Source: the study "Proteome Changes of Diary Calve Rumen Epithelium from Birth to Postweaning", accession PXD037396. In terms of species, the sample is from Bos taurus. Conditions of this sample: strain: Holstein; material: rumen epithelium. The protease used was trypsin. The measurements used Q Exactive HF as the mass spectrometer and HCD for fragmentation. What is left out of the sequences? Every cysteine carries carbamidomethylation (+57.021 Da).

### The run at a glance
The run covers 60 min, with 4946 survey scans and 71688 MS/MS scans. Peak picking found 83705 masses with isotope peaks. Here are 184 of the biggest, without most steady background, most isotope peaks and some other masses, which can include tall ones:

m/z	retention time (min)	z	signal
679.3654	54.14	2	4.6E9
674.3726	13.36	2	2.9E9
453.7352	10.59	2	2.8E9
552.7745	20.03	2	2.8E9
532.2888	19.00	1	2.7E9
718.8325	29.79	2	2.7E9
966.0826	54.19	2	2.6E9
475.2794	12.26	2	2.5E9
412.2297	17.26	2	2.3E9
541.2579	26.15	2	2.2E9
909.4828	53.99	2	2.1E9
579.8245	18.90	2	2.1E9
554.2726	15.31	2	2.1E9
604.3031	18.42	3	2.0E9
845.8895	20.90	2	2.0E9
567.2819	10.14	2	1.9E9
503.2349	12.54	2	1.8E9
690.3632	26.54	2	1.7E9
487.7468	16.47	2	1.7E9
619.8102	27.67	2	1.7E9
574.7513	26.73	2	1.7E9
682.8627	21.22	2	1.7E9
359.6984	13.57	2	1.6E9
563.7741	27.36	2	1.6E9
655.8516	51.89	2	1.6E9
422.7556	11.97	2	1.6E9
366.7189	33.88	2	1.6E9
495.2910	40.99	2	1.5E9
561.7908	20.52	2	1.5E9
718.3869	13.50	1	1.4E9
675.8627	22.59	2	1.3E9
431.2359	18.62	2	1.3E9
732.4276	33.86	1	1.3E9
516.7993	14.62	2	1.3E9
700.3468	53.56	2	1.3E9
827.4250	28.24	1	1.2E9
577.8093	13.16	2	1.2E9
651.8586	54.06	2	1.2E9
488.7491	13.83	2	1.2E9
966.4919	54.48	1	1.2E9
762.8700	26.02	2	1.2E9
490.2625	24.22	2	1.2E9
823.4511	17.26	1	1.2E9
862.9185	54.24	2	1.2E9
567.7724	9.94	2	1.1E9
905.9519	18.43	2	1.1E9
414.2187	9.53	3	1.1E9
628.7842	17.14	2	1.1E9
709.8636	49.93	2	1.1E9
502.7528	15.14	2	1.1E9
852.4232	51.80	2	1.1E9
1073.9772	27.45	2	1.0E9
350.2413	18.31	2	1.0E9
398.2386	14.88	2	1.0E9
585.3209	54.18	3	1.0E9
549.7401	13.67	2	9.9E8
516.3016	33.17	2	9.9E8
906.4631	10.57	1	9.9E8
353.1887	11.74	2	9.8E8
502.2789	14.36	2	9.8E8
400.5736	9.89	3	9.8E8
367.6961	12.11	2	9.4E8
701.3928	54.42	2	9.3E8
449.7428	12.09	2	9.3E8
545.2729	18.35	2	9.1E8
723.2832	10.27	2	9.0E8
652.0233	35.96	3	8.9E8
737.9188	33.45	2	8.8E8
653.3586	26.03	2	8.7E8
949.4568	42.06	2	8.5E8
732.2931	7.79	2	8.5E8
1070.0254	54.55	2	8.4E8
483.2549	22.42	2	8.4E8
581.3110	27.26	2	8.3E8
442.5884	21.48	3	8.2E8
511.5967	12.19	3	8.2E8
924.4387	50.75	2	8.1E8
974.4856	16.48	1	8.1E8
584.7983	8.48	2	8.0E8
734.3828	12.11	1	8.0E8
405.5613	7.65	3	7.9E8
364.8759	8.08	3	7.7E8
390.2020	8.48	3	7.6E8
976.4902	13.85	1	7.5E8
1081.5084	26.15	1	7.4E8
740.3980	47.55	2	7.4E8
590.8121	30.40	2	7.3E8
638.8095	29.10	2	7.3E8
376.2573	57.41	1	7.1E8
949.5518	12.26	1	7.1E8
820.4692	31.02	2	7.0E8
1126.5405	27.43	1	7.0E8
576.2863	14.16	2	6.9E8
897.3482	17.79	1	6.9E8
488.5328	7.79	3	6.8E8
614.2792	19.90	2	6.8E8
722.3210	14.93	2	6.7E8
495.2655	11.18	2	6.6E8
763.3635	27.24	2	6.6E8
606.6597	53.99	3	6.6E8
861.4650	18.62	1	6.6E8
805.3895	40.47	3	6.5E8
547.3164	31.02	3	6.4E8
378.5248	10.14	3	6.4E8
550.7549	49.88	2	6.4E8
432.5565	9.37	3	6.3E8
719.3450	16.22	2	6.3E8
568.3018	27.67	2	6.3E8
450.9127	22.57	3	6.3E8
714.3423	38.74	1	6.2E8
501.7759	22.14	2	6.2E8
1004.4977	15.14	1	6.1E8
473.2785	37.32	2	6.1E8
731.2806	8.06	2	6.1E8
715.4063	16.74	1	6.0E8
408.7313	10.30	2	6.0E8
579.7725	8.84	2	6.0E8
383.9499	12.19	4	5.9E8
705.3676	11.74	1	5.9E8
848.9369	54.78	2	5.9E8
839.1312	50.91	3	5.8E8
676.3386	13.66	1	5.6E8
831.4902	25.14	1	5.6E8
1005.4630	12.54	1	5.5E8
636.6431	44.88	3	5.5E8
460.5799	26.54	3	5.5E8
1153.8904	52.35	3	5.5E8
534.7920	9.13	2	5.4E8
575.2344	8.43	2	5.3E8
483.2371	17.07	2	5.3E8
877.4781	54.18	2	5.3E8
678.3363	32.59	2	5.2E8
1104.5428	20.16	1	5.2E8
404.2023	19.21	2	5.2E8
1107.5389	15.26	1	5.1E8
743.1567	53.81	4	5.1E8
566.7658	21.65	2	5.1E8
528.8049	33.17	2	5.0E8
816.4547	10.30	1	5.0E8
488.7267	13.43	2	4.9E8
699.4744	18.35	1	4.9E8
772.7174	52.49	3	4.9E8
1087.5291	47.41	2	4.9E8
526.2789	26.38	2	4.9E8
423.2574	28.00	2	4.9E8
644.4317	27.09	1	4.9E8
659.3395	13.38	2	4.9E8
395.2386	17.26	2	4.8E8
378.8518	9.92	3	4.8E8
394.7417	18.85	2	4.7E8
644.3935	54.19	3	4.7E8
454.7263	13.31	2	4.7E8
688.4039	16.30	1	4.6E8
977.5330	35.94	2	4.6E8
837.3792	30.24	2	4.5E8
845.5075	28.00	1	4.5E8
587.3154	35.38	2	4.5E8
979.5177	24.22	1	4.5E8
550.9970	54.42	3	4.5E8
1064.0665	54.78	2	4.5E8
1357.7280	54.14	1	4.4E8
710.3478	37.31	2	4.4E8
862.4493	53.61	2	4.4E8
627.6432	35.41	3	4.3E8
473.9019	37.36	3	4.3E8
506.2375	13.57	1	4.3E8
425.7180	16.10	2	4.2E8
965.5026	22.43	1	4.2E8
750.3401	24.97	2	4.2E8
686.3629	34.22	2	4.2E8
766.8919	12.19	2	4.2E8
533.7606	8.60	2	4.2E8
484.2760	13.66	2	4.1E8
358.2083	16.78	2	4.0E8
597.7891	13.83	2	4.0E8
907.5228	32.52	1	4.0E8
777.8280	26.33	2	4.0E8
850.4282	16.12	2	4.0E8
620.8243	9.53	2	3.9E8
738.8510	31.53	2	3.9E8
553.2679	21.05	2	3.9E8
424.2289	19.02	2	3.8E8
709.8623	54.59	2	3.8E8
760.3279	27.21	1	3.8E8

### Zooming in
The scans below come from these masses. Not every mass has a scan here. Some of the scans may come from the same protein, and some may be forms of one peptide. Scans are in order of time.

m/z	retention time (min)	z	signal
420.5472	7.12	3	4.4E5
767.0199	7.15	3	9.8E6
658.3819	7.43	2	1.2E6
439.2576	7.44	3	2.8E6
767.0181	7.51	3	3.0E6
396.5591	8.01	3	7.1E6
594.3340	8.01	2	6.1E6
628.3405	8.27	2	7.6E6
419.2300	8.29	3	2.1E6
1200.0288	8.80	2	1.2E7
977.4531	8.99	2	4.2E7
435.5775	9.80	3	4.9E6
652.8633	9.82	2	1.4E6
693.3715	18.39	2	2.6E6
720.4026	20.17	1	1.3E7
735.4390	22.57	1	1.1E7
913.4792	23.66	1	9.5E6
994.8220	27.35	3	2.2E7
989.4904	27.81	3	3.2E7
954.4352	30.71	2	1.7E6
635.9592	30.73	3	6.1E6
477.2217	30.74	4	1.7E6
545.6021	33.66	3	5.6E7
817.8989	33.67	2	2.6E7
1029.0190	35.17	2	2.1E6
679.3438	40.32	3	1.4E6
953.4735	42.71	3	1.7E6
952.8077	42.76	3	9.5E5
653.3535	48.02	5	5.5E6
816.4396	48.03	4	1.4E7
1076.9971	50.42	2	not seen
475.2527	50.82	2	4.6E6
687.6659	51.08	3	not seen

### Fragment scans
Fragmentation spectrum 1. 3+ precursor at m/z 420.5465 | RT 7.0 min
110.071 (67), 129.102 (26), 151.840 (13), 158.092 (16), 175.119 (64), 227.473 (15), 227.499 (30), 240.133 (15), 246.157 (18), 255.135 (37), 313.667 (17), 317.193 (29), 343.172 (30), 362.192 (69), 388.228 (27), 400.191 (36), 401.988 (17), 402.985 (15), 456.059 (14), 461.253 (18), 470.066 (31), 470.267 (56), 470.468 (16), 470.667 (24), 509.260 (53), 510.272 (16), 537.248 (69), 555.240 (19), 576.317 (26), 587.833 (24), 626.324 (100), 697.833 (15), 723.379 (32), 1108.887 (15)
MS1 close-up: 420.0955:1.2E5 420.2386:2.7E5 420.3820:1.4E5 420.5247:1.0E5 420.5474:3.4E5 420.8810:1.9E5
Top hit: RAN[Deamidated]GHPPEQPR (good)
Protein: Paralemmin 2 (PALM2, F1N1T3)
Identified fragments: 110.071 is imm. H; 158.092 is y1-NH3; 175.119 is y1; 313.667 is y5++; 343.172 is b3; 362.192 is y6++; 400.191 is b4; 509.260 is a5; 537.248 is b5; 626.324 is y5; 723.379 is y6

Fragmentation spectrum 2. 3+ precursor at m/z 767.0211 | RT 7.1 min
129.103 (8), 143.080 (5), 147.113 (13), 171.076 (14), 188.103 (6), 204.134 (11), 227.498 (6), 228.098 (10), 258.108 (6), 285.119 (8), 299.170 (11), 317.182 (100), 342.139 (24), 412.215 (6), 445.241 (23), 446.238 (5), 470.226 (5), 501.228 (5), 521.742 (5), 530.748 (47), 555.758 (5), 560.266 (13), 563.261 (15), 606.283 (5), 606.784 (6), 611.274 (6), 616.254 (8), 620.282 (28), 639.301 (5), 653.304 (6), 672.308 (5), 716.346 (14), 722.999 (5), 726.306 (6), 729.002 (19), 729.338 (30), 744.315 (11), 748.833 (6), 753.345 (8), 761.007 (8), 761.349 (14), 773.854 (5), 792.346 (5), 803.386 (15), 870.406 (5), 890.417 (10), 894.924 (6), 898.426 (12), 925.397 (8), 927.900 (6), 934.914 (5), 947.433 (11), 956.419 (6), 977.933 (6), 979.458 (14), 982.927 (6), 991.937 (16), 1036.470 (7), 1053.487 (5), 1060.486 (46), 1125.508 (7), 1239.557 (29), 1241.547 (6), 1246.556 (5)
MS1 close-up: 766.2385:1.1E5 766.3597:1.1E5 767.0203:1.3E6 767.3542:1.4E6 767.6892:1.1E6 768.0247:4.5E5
Top hit: GGP[Oxidation]GGP[Oxidation]GP[Oxidation]KGDKGEP[Oxidation]GSSGVDGAP[Oxidation]GK (fair)
Protein: Collagen alpha-1(III) chain (COL3A1, P04258), if the peptide is right
Identified fragments: 129.103 is y1-H2O; 143.080 is int(GP[Oxidation]-CO); 147.113 is y1; 171.076 is int(GP[Oxidation]); 204.134 is y2; 228.098 is b3; 258.108 is int(P[Oxidation]GS); 285.119 is b4; 299.170 is y3-H2O; 317.182 is y3; 342.139 is b5; 412.215 is int(P[Oxidation]GP[Oxidation]K); 445.241 is y5; 501.228 is int(P[Oxidation]GSSGV); 521.742 is y12-H2O++; 530.748 is y12++; 555.758 is b13++; 560.266 is y6; 611.274 is b14-H2O++; 620.282 is b14++; 716.346 is y8; 729.002 is y24+++; 729.338 is y24+++ isotope; 748.833 is b17++; 753.345 is b9; 761.007 is p-H2O+++; 761.349 is p-NH3+++; 773.854 is y17++; 792.346 is b18++; 803.386 is y9; 870.406 is b20++; 890.417 is y10; 925.397 is b11; 927.900 is b21++; 947.433 is y11; 956.419 is b22++; 979.458 is y21++; 982.927 is b23-H2O++; 991.937 is b23++; 1036.470 is y23++; 1053.487 is b12; 1060.486 is y12; 1239.557 is b14; 1246.556 is y14

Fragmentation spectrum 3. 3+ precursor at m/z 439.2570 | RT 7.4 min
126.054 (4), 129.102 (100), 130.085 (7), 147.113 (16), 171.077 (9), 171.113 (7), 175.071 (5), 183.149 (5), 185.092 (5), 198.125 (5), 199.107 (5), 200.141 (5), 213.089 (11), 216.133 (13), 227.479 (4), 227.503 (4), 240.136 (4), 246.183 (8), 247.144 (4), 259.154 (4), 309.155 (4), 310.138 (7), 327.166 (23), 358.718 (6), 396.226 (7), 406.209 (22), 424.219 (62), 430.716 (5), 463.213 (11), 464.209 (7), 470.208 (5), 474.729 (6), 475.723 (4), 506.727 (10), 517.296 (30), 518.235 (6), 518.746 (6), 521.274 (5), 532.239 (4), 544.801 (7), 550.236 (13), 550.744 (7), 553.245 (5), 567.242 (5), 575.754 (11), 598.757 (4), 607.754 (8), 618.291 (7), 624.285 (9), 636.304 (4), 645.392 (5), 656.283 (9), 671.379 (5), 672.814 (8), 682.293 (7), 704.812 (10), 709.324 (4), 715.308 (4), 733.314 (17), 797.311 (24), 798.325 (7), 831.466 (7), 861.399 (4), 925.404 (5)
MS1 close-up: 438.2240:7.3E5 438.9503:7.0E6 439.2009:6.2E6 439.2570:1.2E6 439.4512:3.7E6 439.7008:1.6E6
Top hit: KVASVDAKPTATK (good)
Protein: Histone H1.1 (H1-1, G3N131)
Identified fragments: 129.102 is y1-H2O; 130.085 is y1-NH3; 147.113 is y1; 259.154 is y5++; 358.718 is y7++; 517.296 is y5; 544.801 is y11++; 645.392 is y6; 671.379 is b7; 831.466 is y8

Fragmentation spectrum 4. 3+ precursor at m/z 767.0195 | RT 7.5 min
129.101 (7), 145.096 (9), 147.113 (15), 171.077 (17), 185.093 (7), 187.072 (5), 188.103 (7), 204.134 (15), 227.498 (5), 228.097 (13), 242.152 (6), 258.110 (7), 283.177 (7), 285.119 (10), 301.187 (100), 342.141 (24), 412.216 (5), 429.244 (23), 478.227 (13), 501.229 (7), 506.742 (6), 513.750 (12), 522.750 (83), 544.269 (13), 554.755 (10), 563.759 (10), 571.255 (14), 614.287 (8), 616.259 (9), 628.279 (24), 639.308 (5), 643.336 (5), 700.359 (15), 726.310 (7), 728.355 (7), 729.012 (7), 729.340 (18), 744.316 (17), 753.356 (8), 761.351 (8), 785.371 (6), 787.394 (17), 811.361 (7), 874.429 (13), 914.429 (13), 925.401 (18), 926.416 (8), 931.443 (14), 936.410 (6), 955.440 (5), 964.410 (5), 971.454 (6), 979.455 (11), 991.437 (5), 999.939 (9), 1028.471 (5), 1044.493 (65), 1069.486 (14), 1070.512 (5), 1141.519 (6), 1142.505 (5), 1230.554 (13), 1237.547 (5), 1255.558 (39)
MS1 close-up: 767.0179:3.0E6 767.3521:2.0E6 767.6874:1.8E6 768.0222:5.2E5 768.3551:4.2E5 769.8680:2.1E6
Top hit: unidentified

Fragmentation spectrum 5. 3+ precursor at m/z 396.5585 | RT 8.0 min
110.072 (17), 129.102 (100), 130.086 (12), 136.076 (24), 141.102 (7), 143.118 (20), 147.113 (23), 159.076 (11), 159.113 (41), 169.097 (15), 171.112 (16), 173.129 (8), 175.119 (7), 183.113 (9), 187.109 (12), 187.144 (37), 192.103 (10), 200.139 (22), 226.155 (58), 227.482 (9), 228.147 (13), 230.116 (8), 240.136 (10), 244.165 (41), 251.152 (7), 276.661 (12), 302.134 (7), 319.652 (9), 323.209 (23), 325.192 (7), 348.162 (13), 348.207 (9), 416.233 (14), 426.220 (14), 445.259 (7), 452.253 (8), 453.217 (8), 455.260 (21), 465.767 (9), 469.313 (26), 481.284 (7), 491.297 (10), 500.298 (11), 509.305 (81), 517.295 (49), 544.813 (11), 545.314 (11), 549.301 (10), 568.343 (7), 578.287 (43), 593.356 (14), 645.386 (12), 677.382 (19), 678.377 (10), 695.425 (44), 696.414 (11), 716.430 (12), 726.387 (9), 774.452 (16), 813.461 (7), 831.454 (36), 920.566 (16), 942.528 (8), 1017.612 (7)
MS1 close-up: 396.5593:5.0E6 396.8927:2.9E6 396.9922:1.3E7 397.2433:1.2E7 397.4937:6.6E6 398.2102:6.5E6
Compared with scan 3, this peptide measures about 128.10 Da lighter. Shared peaks include scan 3's y1, y5, y6 and y8.
Top hit: VASVDAKPTATK (firm)
Protein: Histone H1.1 (H1-1, G3N131)
Identified fragments: 129.102 is y1-H2O; 130.086 is y1-NH3; 143.118 is a2; 147.113 is y1; 171.112 is b2; 240.136 is b3-H2O; 416.233 is y8++; 465.767 is y9++; 517.295 is y5; 645.386 is y6; 716.430 is y7; 831.454 is y8

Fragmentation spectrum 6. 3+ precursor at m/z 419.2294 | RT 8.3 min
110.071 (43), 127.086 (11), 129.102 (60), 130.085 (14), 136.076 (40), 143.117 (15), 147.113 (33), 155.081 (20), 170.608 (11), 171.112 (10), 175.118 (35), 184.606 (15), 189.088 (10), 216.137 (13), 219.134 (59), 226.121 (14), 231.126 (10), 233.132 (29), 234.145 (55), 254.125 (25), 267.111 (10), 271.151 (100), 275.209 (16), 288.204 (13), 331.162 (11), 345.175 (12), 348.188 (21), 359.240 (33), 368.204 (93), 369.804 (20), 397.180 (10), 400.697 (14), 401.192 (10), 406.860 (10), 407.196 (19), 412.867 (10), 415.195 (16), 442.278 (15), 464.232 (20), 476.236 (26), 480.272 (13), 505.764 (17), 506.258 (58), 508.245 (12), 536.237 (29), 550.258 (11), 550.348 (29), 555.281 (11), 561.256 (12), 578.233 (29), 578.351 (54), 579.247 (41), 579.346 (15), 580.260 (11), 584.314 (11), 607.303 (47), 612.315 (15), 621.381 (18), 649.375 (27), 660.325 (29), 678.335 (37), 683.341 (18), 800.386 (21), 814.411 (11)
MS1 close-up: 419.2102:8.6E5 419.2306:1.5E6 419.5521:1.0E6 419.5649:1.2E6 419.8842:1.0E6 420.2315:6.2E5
Top hit: NRPPLATSANSK (firm)
Protein: Thymopoietin (TMPO, F1MCA8)
Identified fragments: 129.102 is y1-H2O; 130.085 is y1-NH3; 147.113 is y1; 184.606 is b3++; 189.088 is int(TS); 216.137 is y2-H2O; 233.132 is b4++; 234.145 is y2; 254.125 is b2-NH3; 271.151 is b2; 331.162 is y3-NH3; 348.188 is y3; 368.204 is b3; 506.258 is y5; 607.303 is y6; 621.381 is a6; 649.375 is b6; 660.325 is y7-H2O; 678.335 is y7

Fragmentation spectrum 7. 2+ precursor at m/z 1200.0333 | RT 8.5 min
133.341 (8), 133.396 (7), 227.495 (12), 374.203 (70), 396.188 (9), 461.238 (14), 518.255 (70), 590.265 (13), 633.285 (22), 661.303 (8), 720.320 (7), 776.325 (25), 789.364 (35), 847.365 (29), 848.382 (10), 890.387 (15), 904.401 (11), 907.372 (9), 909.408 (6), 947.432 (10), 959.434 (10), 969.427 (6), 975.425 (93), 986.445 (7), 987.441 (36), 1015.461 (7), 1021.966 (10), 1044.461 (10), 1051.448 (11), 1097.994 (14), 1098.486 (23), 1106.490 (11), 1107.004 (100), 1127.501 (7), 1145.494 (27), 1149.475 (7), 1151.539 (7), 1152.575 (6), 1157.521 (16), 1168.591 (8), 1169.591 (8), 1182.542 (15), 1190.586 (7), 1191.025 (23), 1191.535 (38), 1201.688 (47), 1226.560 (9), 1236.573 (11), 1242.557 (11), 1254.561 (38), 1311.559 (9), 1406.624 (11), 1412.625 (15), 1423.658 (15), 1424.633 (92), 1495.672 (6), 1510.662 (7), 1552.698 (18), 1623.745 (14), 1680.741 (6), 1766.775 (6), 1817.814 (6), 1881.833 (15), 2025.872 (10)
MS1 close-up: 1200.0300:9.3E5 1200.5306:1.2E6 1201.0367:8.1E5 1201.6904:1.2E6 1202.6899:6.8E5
Top hit: GEP[Oxidation]GPQGHAGAP[Oxidation]GPP[Oxidation]GPP[Oxidation]GSDGSP[Oxidation]GGK (fair)
Protein: Collagen alpha-1(III) chain (COL3A1, P04258), if the peptide is right
Identified fragments: 374.203 is y4; 396.188 is int(P[Oxidation]GPQ); 461.238 is y5; 518.255 is y6; 633.285 is y7; 720.320 is y8; 776.325 is b8; 847.365 is b9; 890.387 is y10; 904.401 is b10; 909.408 is y21++; 947.432 is a11; 969.427 is y11-H2O; 975.425 is b11; 987.441 is y11; 1021.966 is y23++; 1044.461 is y12; 1097.994 is y25-H2O++; 1098.486 is b25++; 1107.004 is y25++; 1127.501 is b13-H2O; 1145.494 is b13; 1157.521 is y13; 1191.025 is p-H2O++; 1191.535 is p-NH3++; 1236.573 is y14-H2O; 1242.557 is b14; 1254.561 is y14; 1406.624 is y16-H2O; 1412.625 is b16; 1424.633 is y16; 1495.672 is y17; 1552.698 is y18; 1623.745 is y19; 1766.775 is b20; 1817.814 is y21; 1881.833 is b21; 2025.872 is b23

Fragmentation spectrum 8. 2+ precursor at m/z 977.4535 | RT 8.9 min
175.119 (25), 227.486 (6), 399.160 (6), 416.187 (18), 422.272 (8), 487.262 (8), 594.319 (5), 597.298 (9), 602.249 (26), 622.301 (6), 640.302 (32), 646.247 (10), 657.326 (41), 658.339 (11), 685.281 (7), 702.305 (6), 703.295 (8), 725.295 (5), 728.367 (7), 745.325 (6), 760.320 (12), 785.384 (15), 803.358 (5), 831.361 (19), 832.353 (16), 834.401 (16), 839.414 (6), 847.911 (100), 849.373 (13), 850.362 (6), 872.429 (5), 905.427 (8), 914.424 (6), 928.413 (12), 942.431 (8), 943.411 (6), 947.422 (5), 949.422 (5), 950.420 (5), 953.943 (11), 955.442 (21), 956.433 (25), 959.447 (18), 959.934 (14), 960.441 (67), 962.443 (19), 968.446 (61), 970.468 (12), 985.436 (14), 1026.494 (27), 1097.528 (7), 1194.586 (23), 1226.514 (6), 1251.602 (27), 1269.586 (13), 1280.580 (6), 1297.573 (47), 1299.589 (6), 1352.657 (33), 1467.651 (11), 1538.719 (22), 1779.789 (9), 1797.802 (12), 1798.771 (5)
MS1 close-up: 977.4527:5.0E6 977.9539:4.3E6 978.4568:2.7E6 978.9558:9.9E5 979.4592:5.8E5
Top hit: SGDRGETGPAGPSGAP[Oxidation]GPAGSR (fair)
Protein: Collagen alpha-1(III) chain (COL3A1, P04258), if the peptide is right
Identified fragments: 175.119 is y1; 399.160 is b4-NH3; 416.187 is b4; 487.262 is y5; 602.249 is b6; 640.302 is y7-NH3; 657.326 is y7; 685.281 is b7-H2O; 703.295 is b7; 728.367 is y8; 760.320 is b8; 785.384 is y9; 847.911 is y19++; 872.429 is y10; 905.427 is y20++; 928.413 is b10; 968.446 is p-H2O++; 985.436 is b11; 1026.494 is y12; 1097.528 is y13; 1194.586 is y14; 1251.602 is y15; 1269.586 is a15; 1297.573 is b15; 1352.657 is y16; 1467.651 is b17; 1538.719 is y18; 1779.789 is b21

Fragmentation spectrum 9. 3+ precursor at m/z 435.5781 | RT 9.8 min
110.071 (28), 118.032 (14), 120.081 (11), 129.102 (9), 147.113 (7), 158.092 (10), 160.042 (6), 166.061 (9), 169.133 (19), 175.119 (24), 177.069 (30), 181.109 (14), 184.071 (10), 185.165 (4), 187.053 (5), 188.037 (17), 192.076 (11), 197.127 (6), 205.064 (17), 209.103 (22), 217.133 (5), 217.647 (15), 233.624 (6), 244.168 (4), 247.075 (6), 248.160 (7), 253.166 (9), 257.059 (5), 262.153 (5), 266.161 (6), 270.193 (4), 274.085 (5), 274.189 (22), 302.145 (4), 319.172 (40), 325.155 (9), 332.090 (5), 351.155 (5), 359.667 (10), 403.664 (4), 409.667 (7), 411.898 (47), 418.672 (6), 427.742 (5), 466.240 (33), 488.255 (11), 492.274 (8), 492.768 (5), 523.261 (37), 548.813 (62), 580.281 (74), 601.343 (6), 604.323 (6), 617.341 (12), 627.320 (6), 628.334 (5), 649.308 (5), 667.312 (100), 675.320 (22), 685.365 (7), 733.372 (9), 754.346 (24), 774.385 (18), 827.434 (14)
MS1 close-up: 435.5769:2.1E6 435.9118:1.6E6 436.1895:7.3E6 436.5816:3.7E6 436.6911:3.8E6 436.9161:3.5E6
Top hit: AHLRPELGQQR (firm)
Protein: Cysteine-rich tail protein 1 (CYSRT1, A0JNN6)
Identified fragments: 110.071 is imm. H; 158.092 is y1-NH3; 175.119 is y1; 181.109 is a2; 209.103 is b2; 411.898 is y10+++; 488.255 is y4; 492.274 is y8++; 492.768 is b9-H2O++; 548.813 is y9++; 601.343 is y5; 617.341 is y10++; 827.434 is y7

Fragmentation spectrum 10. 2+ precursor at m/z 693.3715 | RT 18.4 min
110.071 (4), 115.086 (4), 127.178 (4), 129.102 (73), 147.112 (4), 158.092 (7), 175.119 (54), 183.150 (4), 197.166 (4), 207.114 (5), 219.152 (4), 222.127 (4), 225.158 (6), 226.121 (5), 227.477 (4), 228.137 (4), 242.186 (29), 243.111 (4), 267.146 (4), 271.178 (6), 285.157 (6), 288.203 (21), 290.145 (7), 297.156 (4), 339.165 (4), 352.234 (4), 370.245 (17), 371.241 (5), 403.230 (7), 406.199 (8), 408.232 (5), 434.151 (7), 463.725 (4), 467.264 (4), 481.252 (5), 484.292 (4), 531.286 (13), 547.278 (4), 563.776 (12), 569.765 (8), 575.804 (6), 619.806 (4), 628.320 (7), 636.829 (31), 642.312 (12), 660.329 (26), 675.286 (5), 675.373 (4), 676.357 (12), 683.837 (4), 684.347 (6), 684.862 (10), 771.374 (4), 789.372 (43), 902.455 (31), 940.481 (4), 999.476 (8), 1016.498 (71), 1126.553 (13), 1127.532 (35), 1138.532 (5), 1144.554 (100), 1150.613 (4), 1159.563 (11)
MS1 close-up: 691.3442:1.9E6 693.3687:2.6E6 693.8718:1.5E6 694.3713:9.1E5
Top hit: LKQNLEEQLDR (firm)
Protein: Protein LZIC (LZIC, Q3SZ96)
Identified fragments: 158.092 is y1-NH3; 175.119 is y1; 225.158 is b2-NH3; 242.186 is b2; 290.145 is y2; 352.234 is b3-H2O; 370.245 is b3; 403.230 is y3; 467.264 is b4-NH3; 531.286 is y4; 563.776 is y9-H2O++; 628.320 is y10-NH3++; 636.829 is y10++; 642.312 is y5-H2O; 660.329 is y5; 684.862 is p-NH3++; 789.372 is y6; 902.455 is y7; 999.476 is y8-NH3; 1016.498 is y8; 1126.553 is y9-H2O; 1127.532 is y9-NH3; 1144.554 is y9

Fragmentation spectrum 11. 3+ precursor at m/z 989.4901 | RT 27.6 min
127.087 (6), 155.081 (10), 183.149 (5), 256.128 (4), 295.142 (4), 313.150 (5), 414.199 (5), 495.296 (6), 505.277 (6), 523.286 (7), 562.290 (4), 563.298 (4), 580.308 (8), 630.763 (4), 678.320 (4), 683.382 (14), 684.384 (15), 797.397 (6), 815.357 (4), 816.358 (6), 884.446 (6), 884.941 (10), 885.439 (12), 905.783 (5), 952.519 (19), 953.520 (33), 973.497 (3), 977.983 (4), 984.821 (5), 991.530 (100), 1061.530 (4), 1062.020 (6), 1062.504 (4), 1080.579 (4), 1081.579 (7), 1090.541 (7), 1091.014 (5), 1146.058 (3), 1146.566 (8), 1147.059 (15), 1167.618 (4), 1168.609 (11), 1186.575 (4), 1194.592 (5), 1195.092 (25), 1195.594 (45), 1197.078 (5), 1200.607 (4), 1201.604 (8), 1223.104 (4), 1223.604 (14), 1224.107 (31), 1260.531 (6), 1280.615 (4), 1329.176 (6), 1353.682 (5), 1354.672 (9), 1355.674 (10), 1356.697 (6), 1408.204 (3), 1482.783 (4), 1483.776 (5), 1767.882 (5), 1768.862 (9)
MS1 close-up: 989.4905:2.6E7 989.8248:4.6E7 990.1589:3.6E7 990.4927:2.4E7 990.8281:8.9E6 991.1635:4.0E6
Top hit: GPTGPIGPP[Oxidation]GPAGQP[Oxidation]GDKGESGAP[Oxidation]GVP[Oxidation]GIAGPR (speculative)
Protein: Collagen alpha-1(III) chain (COL3A1, P04258), if the peptide is right
Identified fragments: 127.087 is a2; 155.081 is b2; 256.128 is b3; 295.142 is b4-H2O; 313.150 is b4; 505.277 is b6-H2O; 523.286 is b6; 580.308 is b7; 683.382 is y7; 952.519 is y10; 1080.579 is y12; 1167.618 is y13; 1200.607 is b14; 1353.682 is y15

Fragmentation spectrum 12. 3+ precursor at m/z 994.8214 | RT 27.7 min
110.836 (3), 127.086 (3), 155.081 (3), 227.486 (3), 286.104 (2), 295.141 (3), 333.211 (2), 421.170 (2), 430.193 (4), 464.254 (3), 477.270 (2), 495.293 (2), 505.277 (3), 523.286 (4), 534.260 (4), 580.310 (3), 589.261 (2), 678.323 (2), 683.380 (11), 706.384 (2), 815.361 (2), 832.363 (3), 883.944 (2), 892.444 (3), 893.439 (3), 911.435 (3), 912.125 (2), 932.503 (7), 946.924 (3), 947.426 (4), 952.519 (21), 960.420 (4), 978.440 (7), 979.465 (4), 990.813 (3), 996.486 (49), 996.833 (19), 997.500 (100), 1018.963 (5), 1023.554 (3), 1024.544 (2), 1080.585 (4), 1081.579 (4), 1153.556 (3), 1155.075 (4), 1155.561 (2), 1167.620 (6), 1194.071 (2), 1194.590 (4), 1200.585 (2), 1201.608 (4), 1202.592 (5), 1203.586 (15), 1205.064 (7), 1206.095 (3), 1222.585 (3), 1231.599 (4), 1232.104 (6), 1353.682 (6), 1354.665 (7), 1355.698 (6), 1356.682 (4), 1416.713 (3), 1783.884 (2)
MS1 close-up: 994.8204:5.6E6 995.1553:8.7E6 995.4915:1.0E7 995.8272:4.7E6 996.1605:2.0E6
Top hit: GPTGPIGPP[Oxidation]GP[Oxidation]AGQP[Oxidation]GDKGESGAP[Oxidation]GVP[Oxidation]GIAGPR (speculative)
Protein: Collagen alpha-1(III) chain (COL3A1, P04258), if the peptide is right
Identified fragments: 127.086 is a2; 155.081 is b2; 295.141 is b4-H2O; 495.293 is a6; 505.277 is b6-H2O; 523.286 is b6; 580.310 is b7; 683.380 is y7; 883.944 is y19++; 952.519 is y10; 1023.554 is y11; 1080.585 is y12; 1081.579 is y12 isotope; 1153.556 is y25++; 1167.620 is y13; 1353.682 is y15

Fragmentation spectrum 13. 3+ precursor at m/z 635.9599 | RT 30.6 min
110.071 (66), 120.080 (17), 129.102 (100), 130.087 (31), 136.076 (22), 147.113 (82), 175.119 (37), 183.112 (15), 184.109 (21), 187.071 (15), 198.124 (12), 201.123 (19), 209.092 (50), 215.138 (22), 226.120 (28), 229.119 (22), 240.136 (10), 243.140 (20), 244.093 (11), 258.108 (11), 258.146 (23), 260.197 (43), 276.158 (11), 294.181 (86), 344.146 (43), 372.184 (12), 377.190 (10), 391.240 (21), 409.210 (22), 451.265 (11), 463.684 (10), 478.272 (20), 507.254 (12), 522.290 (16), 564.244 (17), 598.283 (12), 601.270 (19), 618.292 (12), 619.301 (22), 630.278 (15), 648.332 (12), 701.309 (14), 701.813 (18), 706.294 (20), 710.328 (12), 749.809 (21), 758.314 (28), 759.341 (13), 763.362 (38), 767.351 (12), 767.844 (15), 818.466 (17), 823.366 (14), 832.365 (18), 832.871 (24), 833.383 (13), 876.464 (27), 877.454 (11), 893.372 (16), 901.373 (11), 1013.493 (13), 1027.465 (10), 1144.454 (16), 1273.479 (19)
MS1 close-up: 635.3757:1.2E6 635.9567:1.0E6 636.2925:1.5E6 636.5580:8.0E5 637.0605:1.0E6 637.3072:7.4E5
Top hit: NKEDQYDHLDAADMLK (firm)
Protein: Heat shock 70 kDa protein 4 (HSPA4, E1BBY7)
Identified fragments: 110.071 is imm. H; 129.102 is y1-H2O; 130.087 is y1-NH3; 136.076 is imm. Y; 147.113 is y1; 187.071 is int(DA); 201.123 is int(LD-CO); 226.120 is b2-NH3; 229.119 is int(LD); 243.140 is b2; 244.093 is int(DQ); 258.108 is int(DAA); 258.146 is int(KE); 260.197 is y2; 372.184 is b3; 391.240 is y3; 507.254 is y9++; 630.278 is p-NH3+++; 648.332 is y6; 701.813 is y12-NH3++; 710.328 is y12++; 749.809 is b13-NH3++; 758.314 is b13++; 759.341 is y13-NH3++; 763.362 is y7; 767.844 is y13++; 823.366 is y14-H2O++; 832.365 is y14++; 832.871 is y14++ isotope; 876.464 is y8; 893.372 is b7; 1013.493 is y9

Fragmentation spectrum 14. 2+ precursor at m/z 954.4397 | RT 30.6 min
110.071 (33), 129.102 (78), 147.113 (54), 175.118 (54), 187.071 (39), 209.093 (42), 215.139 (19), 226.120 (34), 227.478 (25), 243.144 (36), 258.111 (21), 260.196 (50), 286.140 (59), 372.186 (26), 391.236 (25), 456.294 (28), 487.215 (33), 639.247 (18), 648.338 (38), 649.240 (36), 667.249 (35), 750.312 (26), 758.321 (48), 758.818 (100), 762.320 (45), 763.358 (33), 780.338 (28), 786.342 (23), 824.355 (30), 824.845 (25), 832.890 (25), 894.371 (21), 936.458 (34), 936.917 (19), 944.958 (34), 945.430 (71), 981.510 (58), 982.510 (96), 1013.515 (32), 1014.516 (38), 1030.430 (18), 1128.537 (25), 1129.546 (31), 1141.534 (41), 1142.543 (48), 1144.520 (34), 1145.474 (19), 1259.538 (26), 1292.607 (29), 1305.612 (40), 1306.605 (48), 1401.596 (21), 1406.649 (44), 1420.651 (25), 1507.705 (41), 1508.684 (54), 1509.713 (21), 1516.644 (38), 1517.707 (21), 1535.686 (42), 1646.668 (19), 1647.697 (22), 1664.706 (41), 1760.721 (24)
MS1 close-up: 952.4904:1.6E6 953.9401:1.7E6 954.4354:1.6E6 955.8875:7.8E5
Top hit: NKEDQ[Deamidated]YDHLDAADMLK at M+1 (tentative) or NKEDQYDHLDAADMLK at M+2 (speculative)
A deamidated peptide is hard to tell from a heavier isotope of the unmodified one.
Protein: Heat shock 70 kDa protein 4 (HSPA4, E1BBY7)
Identified fragments (top candidate): 110.071 is imm. H; 129.102 is y1-H2O; 147.113 is y1; 226.120 is b2-NH3; 243.144 is b2; 258.111 is int(DAA); 260.196 is y2; 372.186 is b3; 391.236 is y3; 487.215 is b4; 648.338 is y6; 750.312 is b13-NH3++; 758.818 is b13++; 763.358 is y7; 824.355 is y14-NH3++; 945.430 is p-NH3++; 1013.515 is y9; 1014.516 is y9 isotope; 1128.537 is y10; 1129.546 is y10 isotope; 1259.538 is b10; 1401.596 is b12; 1420.651 is y12; 1516.644 is b13; 1535.686 is y13; 1646.668 is y14-H2O; 1647.697 is y14-NH3; 1664.706 is y14; 1760.721 is b15

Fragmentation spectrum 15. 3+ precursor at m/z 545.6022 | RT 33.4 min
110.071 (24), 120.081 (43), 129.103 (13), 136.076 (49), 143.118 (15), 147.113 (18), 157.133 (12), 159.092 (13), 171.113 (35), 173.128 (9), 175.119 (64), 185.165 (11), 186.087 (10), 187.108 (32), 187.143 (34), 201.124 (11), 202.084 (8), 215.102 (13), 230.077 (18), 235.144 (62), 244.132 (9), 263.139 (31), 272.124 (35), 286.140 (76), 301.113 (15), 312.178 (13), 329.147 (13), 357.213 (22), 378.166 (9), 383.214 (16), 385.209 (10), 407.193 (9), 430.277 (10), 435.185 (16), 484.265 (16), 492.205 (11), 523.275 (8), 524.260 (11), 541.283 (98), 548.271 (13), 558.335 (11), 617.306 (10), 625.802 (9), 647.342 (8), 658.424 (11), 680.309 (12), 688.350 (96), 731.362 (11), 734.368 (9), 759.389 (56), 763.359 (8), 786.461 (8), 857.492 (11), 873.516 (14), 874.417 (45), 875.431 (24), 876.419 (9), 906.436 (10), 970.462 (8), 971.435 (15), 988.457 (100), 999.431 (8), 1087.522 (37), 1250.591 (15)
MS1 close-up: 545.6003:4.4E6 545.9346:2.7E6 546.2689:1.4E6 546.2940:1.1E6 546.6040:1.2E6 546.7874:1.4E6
Top hit: LGDVYVNDAFGTAHR (firm)
Protein: Phosphoglycerate kinase 1 (PGK1, Q3T0P6)
Identified fragments: 110.071 is imm. H; 120.081 is imm. F; 136.076 is imm. Y; 143.118 is a2; 171.113 is b2; 175.119 is y1; 187.108 is int(DV-CO); 202.084 is int(ND-CO); 215.102 is int(DV); 230.077 is int(ND); 235.144 is int(VY-CO); 263.139 is int(VY); 272.124 is int(GDV); 286.140 is b3; 301.113 is int(NDA); 312.178 is y2; 329.147 is int(VND); 357.213 is a4; 378.166 is int(DVY); 383.214 is y3; 385.209 is b4; 435.185 is int(GDVY); 484.265 is y4; 492.205 is int(YVND); 523.275 is y5-H2O; 524.260 is y5-NH3; 541.283 is y5; 548.271 is b5; 625.802 is y11++; 647.342 is b6; 688.350 is y6; 759.389 is y7; 874.417 is y8; 876.419 is b8; 971.435 is y9-NH3; 988.457 is y9; 1087.522 is y10; 1250.591 is y11

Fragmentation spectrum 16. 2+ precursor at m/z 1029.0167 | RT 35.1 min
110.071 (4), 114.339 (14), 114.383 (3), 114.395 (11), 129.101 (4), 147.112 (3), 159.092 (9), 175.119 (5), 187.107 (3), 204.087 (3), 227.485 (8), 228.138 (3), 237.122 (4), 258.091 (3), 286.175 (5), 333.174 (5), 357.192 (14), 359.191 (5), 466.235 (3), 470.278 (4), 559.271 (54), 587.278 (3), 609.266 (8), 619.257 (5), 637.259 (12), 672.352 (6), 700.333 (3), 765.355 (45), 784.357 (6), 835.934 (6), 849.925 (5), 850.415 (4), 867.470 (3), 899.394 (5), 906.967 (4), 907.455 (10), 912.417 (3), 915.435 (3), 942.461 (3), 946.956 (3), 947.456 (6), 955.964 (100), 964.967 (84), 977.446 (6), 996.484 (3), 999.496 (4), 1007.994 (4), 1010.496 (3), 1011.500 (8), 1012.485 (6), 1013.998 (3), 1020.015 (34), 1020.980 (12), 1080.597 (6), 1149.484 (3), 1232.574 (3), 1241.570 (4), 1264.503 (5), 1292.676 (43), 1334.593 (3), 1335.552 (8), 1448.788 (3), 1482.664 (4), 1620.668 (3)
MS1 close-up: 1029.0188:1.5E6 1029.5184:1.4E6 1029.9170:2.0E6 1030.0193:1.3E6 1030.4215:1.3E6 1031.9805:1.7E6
Top hit: unidentified

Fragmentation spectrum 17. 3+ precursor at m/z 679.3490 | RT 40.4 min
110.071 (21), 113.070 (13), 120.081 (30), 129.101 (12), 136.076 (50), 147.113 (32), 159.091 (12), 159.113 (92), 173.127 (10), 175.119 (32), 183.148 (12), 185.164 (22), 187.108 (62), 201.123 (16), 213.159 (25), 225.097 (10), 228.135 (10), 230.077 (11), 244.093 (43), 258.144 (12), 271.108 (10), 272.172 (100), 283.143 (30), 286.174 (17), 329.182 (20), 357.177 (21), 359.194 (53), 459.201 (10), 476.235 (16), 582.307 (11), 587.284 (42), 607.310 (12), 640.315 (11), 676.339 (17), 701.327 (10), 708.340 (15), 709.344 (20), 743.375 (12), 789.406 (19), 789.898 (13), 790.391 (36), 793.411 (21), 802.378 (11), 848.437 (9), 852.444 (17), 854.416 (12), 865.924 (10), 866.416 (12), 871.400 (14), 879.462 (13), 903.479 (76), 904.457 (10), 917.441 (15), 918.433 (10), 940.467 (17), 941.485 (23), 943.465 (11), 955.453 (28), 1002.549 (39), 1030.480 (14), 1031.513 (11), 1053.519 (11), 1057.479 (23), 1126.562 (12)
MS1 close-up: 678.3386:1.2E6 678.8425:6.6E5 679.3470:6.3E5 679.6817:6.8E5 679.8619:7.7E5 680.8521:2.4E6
Top hit: SVVLMSHLGR[Deamidated]PDGVPMPDK (speculative) or SVVLMSHLGRPDGVPMPDK at M+1 (speculative)
A deamidated peptide is hard to tell from a heavier isotope of the unmodified one.
Protein: Phosphoglycerate kinase 1 (PGK1, Q3T0P6), if the peptide is right
Identified fragments (top candidate): 110.071 is imm. H; 129.101 is y1-H2O; 147.113 is y1; 159.113 is a2; 187.108 is b2; 286.174 is b3; 359.194 is y3; 587.284 is y5; 743.375 is y7; 955.453 is y9

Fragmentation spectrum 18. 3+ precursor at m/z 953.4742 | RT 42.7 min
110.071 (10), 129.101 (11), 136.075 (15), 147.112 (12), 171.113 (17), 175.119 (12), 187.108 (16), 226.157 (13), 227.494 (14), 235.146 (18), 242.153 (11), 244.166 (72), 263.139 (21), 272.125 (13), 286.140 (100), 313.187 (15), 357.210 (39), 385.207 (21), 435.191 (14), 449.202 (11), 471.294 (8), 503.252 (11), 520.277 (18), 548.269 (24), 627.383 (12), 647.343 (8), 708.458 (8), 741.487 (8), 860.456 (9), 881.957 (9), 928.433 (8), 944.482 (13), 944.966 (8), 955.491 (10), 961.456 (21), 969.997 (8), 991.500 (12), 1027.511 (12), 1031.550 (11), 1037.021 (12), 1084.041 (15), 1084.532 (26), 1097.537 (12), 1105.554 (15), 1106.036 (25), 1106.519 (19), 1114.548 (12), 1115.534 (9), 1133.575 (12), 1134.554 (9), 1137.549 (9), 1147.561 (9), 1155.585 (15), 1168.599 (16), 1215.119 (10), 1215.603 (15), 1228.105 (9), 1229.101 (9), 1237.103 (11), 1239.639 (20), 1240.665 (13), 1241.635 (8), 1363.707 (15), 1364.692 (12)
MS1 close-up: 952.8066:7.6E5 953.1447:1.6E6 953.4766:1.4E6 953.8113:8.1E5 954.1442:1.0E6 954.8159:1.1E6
Top hit: LGDVYVN[Deamidated]DAFGTAHRAHSSMVGVNLPK at M+2 (good)
Protein: Phosphoglycerate kinase 1 (PGK1, Q3T0P6)
Identified fragments: 110.071 is imm. H; 129.101 is y1-H2O; 136.075 is imm. Y; 147.112 is y1; 171.113 is b2; 226.157 is y2-H2O; 244.166 is y2; 272.125 is int(GDV); 286.140 is b3; 357.210 is a4; 385.207 is b4; 435.191 is int(GDVY); 471.294 is y4; 520.277 is a5; 548.269 is b5; 627.383 is y6; 647.343 is b6; 1031.550 is y10; 1105.554 is y21++; 1106.519 is b21-H2O++; 1115.534 is b21++; 1168.599 is y11; 1228.105 is y23-NH3++; 1239.639 is y12

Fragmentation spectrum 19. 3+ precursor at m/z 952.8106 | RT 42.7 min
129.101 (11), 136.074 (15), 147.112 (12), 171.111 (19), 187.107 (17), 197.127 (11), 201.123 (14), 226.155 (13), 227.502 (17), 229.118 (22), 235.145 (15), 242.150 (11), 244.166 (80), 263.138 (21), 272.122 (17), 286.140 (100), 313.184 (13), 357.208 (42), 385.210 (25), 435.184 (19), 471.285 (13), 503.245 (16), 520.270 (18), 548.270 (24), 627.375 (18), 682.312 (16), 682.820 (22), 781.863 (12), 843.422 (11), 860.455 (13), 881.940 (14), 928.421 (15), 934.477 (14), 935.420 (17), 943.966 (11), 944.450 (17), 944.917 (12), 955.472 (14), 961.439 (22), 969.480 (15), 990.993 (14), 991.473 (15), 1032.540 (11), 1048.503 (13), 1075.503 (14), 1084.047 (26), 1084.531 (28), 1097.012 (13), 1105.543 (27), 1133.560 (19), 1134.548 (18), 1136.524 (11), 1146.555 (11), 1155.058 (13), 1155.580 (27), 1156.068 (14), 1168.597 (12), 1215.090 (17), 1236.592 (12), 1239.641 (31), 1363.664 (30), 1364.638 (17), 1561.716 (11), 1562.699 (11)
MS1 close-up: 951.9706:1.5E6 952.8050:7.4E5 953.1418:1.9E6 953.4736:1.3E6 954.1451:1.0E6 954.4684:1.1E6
Relative to scan 15, the neutral mass is about 1221.63 Da heavier. The peaks in common include scan 15's b2, b3, b4 and b5. Moved by the same mass, divided by the ion's charge: that scan's y11++ to 1236.592 (y23++ here).
Top hit: LGDVYVNDAFGTAHR[Deamidated]AHSSMVGVNLPK (fair)
Protein: Phosphoglycerate kinase 1 (PGK1, Q3T0P6), if the peptide is right
Identified fragments: 129.101 is y1-H2O; 136.074 is imm. Y; 147.112 is y1; 171.111 is b2; 244.166 is y2; 263.138 is int(VY); 272.122 is int(GDV); 286.140 is b3; 357.208 is a4; 385.210 is b4; 435.184 is int(GDVY); 471.285 is y4; 503.245 is int(HR[Deamidated]AH); 520.270 is a5; 548.270 is b5; 627.375 is y6; 881.940 is y17++; 955.472 is y18++; 990.993 is y19++; 991.473 is b19-H2O++; 1048.503 is y20++; 1097.012 is y21-NH3++; 1105.543 is y21++; 1146.555 is y22-NH3++; 1155.058 is y22++; 1168.597 is y11; 1236.592 is y23++; 1239.641 is y12; 1363.664 is y26-NH3++

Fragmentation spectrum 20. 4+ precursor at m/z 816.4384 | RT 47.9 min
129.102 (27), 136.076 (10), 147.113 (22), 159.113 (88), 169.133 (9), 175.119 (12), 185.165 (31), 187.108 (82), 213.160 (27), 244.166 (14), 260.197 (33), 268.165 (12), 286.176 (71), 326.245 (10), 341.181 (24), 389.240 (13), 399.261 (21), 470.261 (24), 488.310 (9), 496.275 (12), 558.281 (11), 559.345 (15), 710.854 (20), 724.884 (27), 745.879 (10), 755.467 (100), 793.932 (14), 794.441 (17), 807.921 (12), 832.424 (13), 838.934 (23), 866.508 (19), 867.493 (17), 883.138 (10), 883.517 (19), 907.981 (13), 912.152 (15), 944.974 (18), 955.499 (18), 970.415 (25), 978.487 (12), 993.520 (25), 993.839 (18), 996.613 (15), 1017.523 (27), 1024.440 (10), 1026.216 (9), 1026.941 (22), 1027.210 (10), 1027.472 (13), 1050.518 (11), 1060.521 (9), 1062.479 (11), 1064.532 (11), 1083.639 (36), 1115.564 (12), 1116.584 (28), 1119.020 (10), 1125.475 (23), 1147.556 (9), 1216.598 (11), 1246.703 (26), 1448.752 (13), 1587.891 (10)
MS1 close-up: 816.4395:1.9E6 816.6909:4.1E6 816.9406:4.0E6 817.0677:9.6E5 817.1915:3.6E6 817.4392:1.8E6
Top hit: SVVLMSHLGRPDGVPMPDKYSLQPVAVELK (firm)
Protein: Phosphoglycerate kinase 1 (PGK1, Q3T0P6)
Identified fragments: 129.102 is y1-H2O; 136.076 is imm. Y; 147.113 is y1; 159.113 is a2; 185.165 is int(VL-CO); 187.108 is b2; 213.160 is int(VL); 260.197 is y2; 268.165 is b3-H2O; 286.176 is b3; 341.181 is int(PDK); 389.240 is y3; 399.261 is b4; 488.310 is y4; 496.275 is int(PVAVE); 559.345 is y5; 724.884 is b14++; 755.467 is y7; 838.934 is b16++; 883.517 is y8; 907.981 is y16++; 944.974 is b18++; 955.499 is y26+++; 996.613 is y9; 1026.216 is y28+++; 1083.639 is y10; 1246.703 is y11

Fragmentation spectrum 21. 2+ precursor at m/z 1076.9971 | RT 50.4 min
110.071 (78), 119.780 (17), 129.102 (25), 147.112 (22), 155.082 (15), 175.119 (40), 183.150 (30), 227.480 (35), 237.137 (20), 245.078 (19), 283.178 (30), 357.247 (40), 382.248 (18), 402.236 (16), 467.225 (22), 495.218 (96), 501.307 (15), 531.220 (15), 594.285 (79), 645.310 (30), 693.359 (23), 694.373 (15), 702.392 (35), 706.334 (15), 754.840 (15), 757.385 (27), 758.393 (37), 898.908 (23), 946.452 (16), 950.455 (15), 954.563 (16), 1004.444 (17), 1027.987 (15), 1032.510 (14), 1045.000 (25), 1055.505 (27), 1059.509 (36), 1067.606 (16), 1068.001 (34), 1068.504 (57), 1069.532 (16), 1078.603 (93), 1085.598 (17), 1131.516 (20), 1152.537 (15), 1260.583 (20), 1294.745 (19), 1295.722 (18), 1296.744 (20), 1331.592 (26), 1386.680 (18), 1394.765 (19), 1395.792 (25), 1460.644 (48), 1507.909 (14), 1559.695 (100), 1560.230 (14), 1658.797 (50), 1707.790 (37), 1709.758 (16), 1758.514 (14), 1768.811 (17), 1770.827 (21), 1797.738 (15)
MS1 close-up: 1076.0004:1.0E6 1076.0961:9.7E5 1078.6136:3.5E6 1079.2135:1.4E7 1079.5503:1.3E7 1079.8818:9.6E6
Top hit: DELHVVEAEAMNYEGSPIK with a sodium ion in place of a proton (+21.982 Da) (unlocalised) (good)
Protein: Nucleophosmin (NPM1, Q3T160)
Identified fragments: 110.071 is imm. H; 129.102 is y1-H2O; 147.112 is y1; 245.078 is b2; 357.247 is y3; 467.225 is a4; 495.218 is b4; 501.307 is y5; 594.285 is b5; 693.359 is b6; 946.452 is y17-NH3++; 1068.001 is p-H2O++; 1068.504 is p-H2O++ isotope; 1131.516 is y10; 1331.592 is y12; 1460.644 is y13; 1559.695 is y14; 1658.797 is y15

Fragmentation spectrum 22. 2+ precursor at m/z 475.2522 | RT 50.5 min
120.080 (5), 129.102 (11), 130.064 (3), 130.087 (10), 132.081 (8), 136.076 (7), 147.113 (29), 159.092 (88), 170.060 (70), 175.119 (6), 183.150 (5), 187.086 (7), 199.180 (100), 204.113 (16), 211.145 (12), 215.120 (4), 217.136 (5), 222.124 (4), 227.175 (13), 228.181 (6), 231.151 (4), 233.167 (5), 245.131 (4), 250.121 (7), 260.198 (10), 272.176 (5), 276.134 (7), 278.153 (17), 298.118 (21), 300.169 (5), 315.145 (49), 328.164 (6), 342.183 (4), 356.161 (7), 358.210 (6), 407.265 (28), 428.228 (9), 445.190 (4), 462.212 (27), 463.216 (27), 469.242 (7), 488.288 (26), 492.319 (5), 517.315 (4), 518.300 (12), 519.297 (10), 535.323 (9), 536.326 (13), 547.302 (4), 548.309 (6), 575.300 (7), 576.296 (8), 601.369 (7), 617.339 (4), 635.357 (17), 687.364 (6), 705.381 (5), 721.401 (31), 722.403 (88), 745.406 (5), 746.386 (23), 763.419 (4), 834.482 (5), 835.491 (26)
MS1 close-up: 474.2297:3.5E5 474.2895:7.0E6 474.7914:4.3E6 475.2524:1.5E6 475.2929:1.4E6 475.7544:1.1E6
Top hit: WQFPLMK (firm)
Protein: NADH-ubiquinone oxidoreductase chain 2 (MT-ND2, P03892)
Identified fragments: 120.080 is imm. F; 129.102 is y1-H2O; 130.087 is y1-NH3; 147.113 is y1; 159.092 is imm. W; 278.153 is y2; 298.118 is b2-NH3; 315.145 is b2; 342.183 is int(PLM); 358.210 is int(FPL); 445.190 is b3-NH3; 462.212 is b3; 488.288 is y4; 635.357 is y5; 746.386 is y6-NH3; 763.419 is y6

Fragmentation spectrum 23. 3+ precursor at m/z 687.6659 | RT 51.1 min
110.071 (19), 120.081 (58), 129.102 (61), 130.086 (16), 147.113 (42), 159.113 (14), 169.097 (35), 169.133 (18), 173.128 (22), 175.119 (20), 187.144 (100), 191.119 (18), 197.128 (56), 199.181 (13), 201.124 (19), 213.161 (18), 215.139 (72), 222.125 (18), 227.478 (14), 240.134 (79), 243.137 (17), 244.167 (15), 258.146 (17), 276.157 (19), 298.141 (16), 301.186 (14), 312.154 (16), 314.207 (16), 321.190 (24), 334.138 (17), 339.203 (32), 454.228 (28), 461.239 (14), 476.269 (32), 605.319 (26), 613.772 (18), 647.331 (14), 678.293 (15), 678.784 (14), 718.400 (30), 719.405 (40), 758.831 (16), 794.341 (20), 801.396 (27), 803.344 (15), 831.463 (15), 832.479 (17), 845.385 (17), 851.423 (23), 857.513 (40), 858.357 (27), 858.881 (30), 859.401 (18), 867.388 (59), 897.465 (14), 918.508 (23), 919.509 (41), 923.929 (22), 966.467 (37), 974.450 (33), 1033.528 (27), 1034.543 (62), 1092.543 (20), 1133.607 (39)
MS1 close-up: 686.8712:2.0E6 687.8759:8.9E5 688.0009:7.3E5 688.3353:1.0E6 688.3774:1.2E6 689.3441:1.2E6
Top hit: ITLPVDFVTADKFDENAK with a calcium ion in place of two protons (+37.947 Da) (unlocalised) (tentative)
Protein: Phosphoglycerate kinase 1 (PGK1, Q3T0P6), if the peptide is right
Identified fragments: 120.081 is imm. F; 129.102 is y1-H2O; 130.086 is y1-NH3; 147.113 is y1; 187.144 is a2; 197.128 is b2-H2O; 201.124 is y2-NH3; 215.139 is b2; 461.239 is y4; 851.423 is y7; 858.881 is y15-NH3++; 867.388 is y15++; 923.929 is y16++; 974.450 is y17++

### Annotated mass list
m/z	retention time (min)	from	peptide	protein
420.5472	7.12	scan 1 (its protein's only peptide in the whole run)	RAN[Deamidated]GHPPEQPR	PALM2 (rests on one peptide)
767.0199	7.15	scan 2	GGP[Oxidation]GGP[Oxidation]GP[Oxidation]KGDKGEP[Oxidation]GSSGVDGAP[Oxidation]GK (uncertain)	COL3A1, if the peptide is right
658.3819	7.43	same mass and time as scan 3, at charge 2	KVASVDAKPTATK	H1-1
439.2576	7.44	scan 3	KVASVDAKPTATK	H1-1
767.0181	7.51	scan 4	no label	-
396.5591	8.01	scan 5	VASVDAKPTATK	H1-1
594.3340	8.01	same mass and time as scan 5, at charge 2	VASVDAKPTATK	H1-1
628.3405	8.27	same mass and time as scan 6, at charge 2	NRPPLATSANSK	TMPO
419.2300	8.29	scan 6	NRPPLATSANSK	TMPO
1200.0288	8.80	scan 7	GEP[Oxidation]GPQGHAGAP[Oxidation]GPP[Oxidation]GPP[Oxidation]GSDGSP[Oxidation]GGK (uncertain)	COL3A1, if the peptide is right
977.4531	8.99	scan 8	SGDRGETGPAGPSGAP[Oxidation]GPAGSR (uncertain)	COL3A1, if the peptide is right
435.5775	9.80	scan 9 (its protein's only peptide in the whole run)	AHLRPELGQQR	CYSRT1 (rests on one peptide)
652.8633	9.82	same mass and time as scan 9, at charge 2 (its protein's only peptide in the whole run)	AHLRPELGQQR	CYSRT1 (rests on one peptide)
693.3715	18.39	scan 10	LKQNLEEQLDR	LZIC
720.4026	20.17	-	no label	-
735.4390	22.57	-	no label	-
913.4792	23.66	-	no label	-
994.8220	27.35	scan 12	GPTGPIGPP[Oxidation]GP[Oxidation]AGQP[Oxidation]GDKGESGAP[Oxidation]GVP[Oxidation]GIAGPR (only a guess)	COL3A1, if the peptide is right
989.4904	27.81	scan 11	GPTGPIGPP[Oxidation]GPAGQP[Oxidation]GDKGESGAP[Oxidation]GVP[Oxidation]GIAGPR (only a guess)	COL3A1, if the peptide is right
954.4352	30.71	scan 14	NKEDQ[Deamidated]YDHLDAADMLK at M+1 (uncertain)	HSPA4
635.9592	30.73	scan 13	NKEDQYDHLDAADMLK	HSPA4
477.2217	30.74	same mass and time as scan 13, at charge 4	NKEDQYDHLDAADMLK	HSPA4
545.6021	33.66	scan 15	LGDVYVNDAFGTAHR	PGK1
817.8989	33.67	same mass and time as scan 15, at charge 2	LGDVYVNDAFGTAHR	PGK1
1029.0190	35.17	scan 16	no label	-
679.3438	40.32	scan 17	SVVLMSHLGR[Deamidated]PDGVPMPDK (only a guess)	PGK1, if the peptide is right
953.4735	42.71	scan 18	LGDVYVN[Deamidated]DAFGTAHRAHSSMVGVNLPK at M+2	PGK1
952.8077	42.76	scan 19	LGDVYVNDAFGTAHR[Deamidated]AHSSMVGVNLPK (uncertain)	PGK1, if the peptide is right
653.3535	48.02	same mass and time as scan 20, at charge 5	SVVLMSHLGRPDGVPMPDKYSLQPVAVELK	PGK1
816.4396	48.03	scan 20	SVVLMSHLGRPDGVPMPDKYSLQPVAVELK	PGK1
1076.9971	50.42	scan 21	DELHVVEAEAMNYEGSPIK + a sodium ion in place of a proton (+21.982 Da) (site open)	NPM1
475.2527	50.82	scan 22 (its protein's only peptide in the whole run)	WQFPLMK	MT-ND2 (rests on one peptide)
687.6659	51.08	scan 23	ITLPVDFVTADKFDENAK with a calcium ion in place of two protons (+37.947 Da); the site is not settled (only a guess)	PGK1, if the peptide is right

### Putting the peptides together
- Scans 3 and 5: 2 peptides of Histone H1.1 (H1-1, G3N131). These scans cover residues 113-125 of its 218 residues.
- Scans 15, 18 and 20: 3 peptides of Phosphoglycerate kinase 1 (PGK1, Q3T0P6). These scans cover residues 57-86 and 157-183 of its 417 residues. Scans 17, 19 and 23 may belong here too.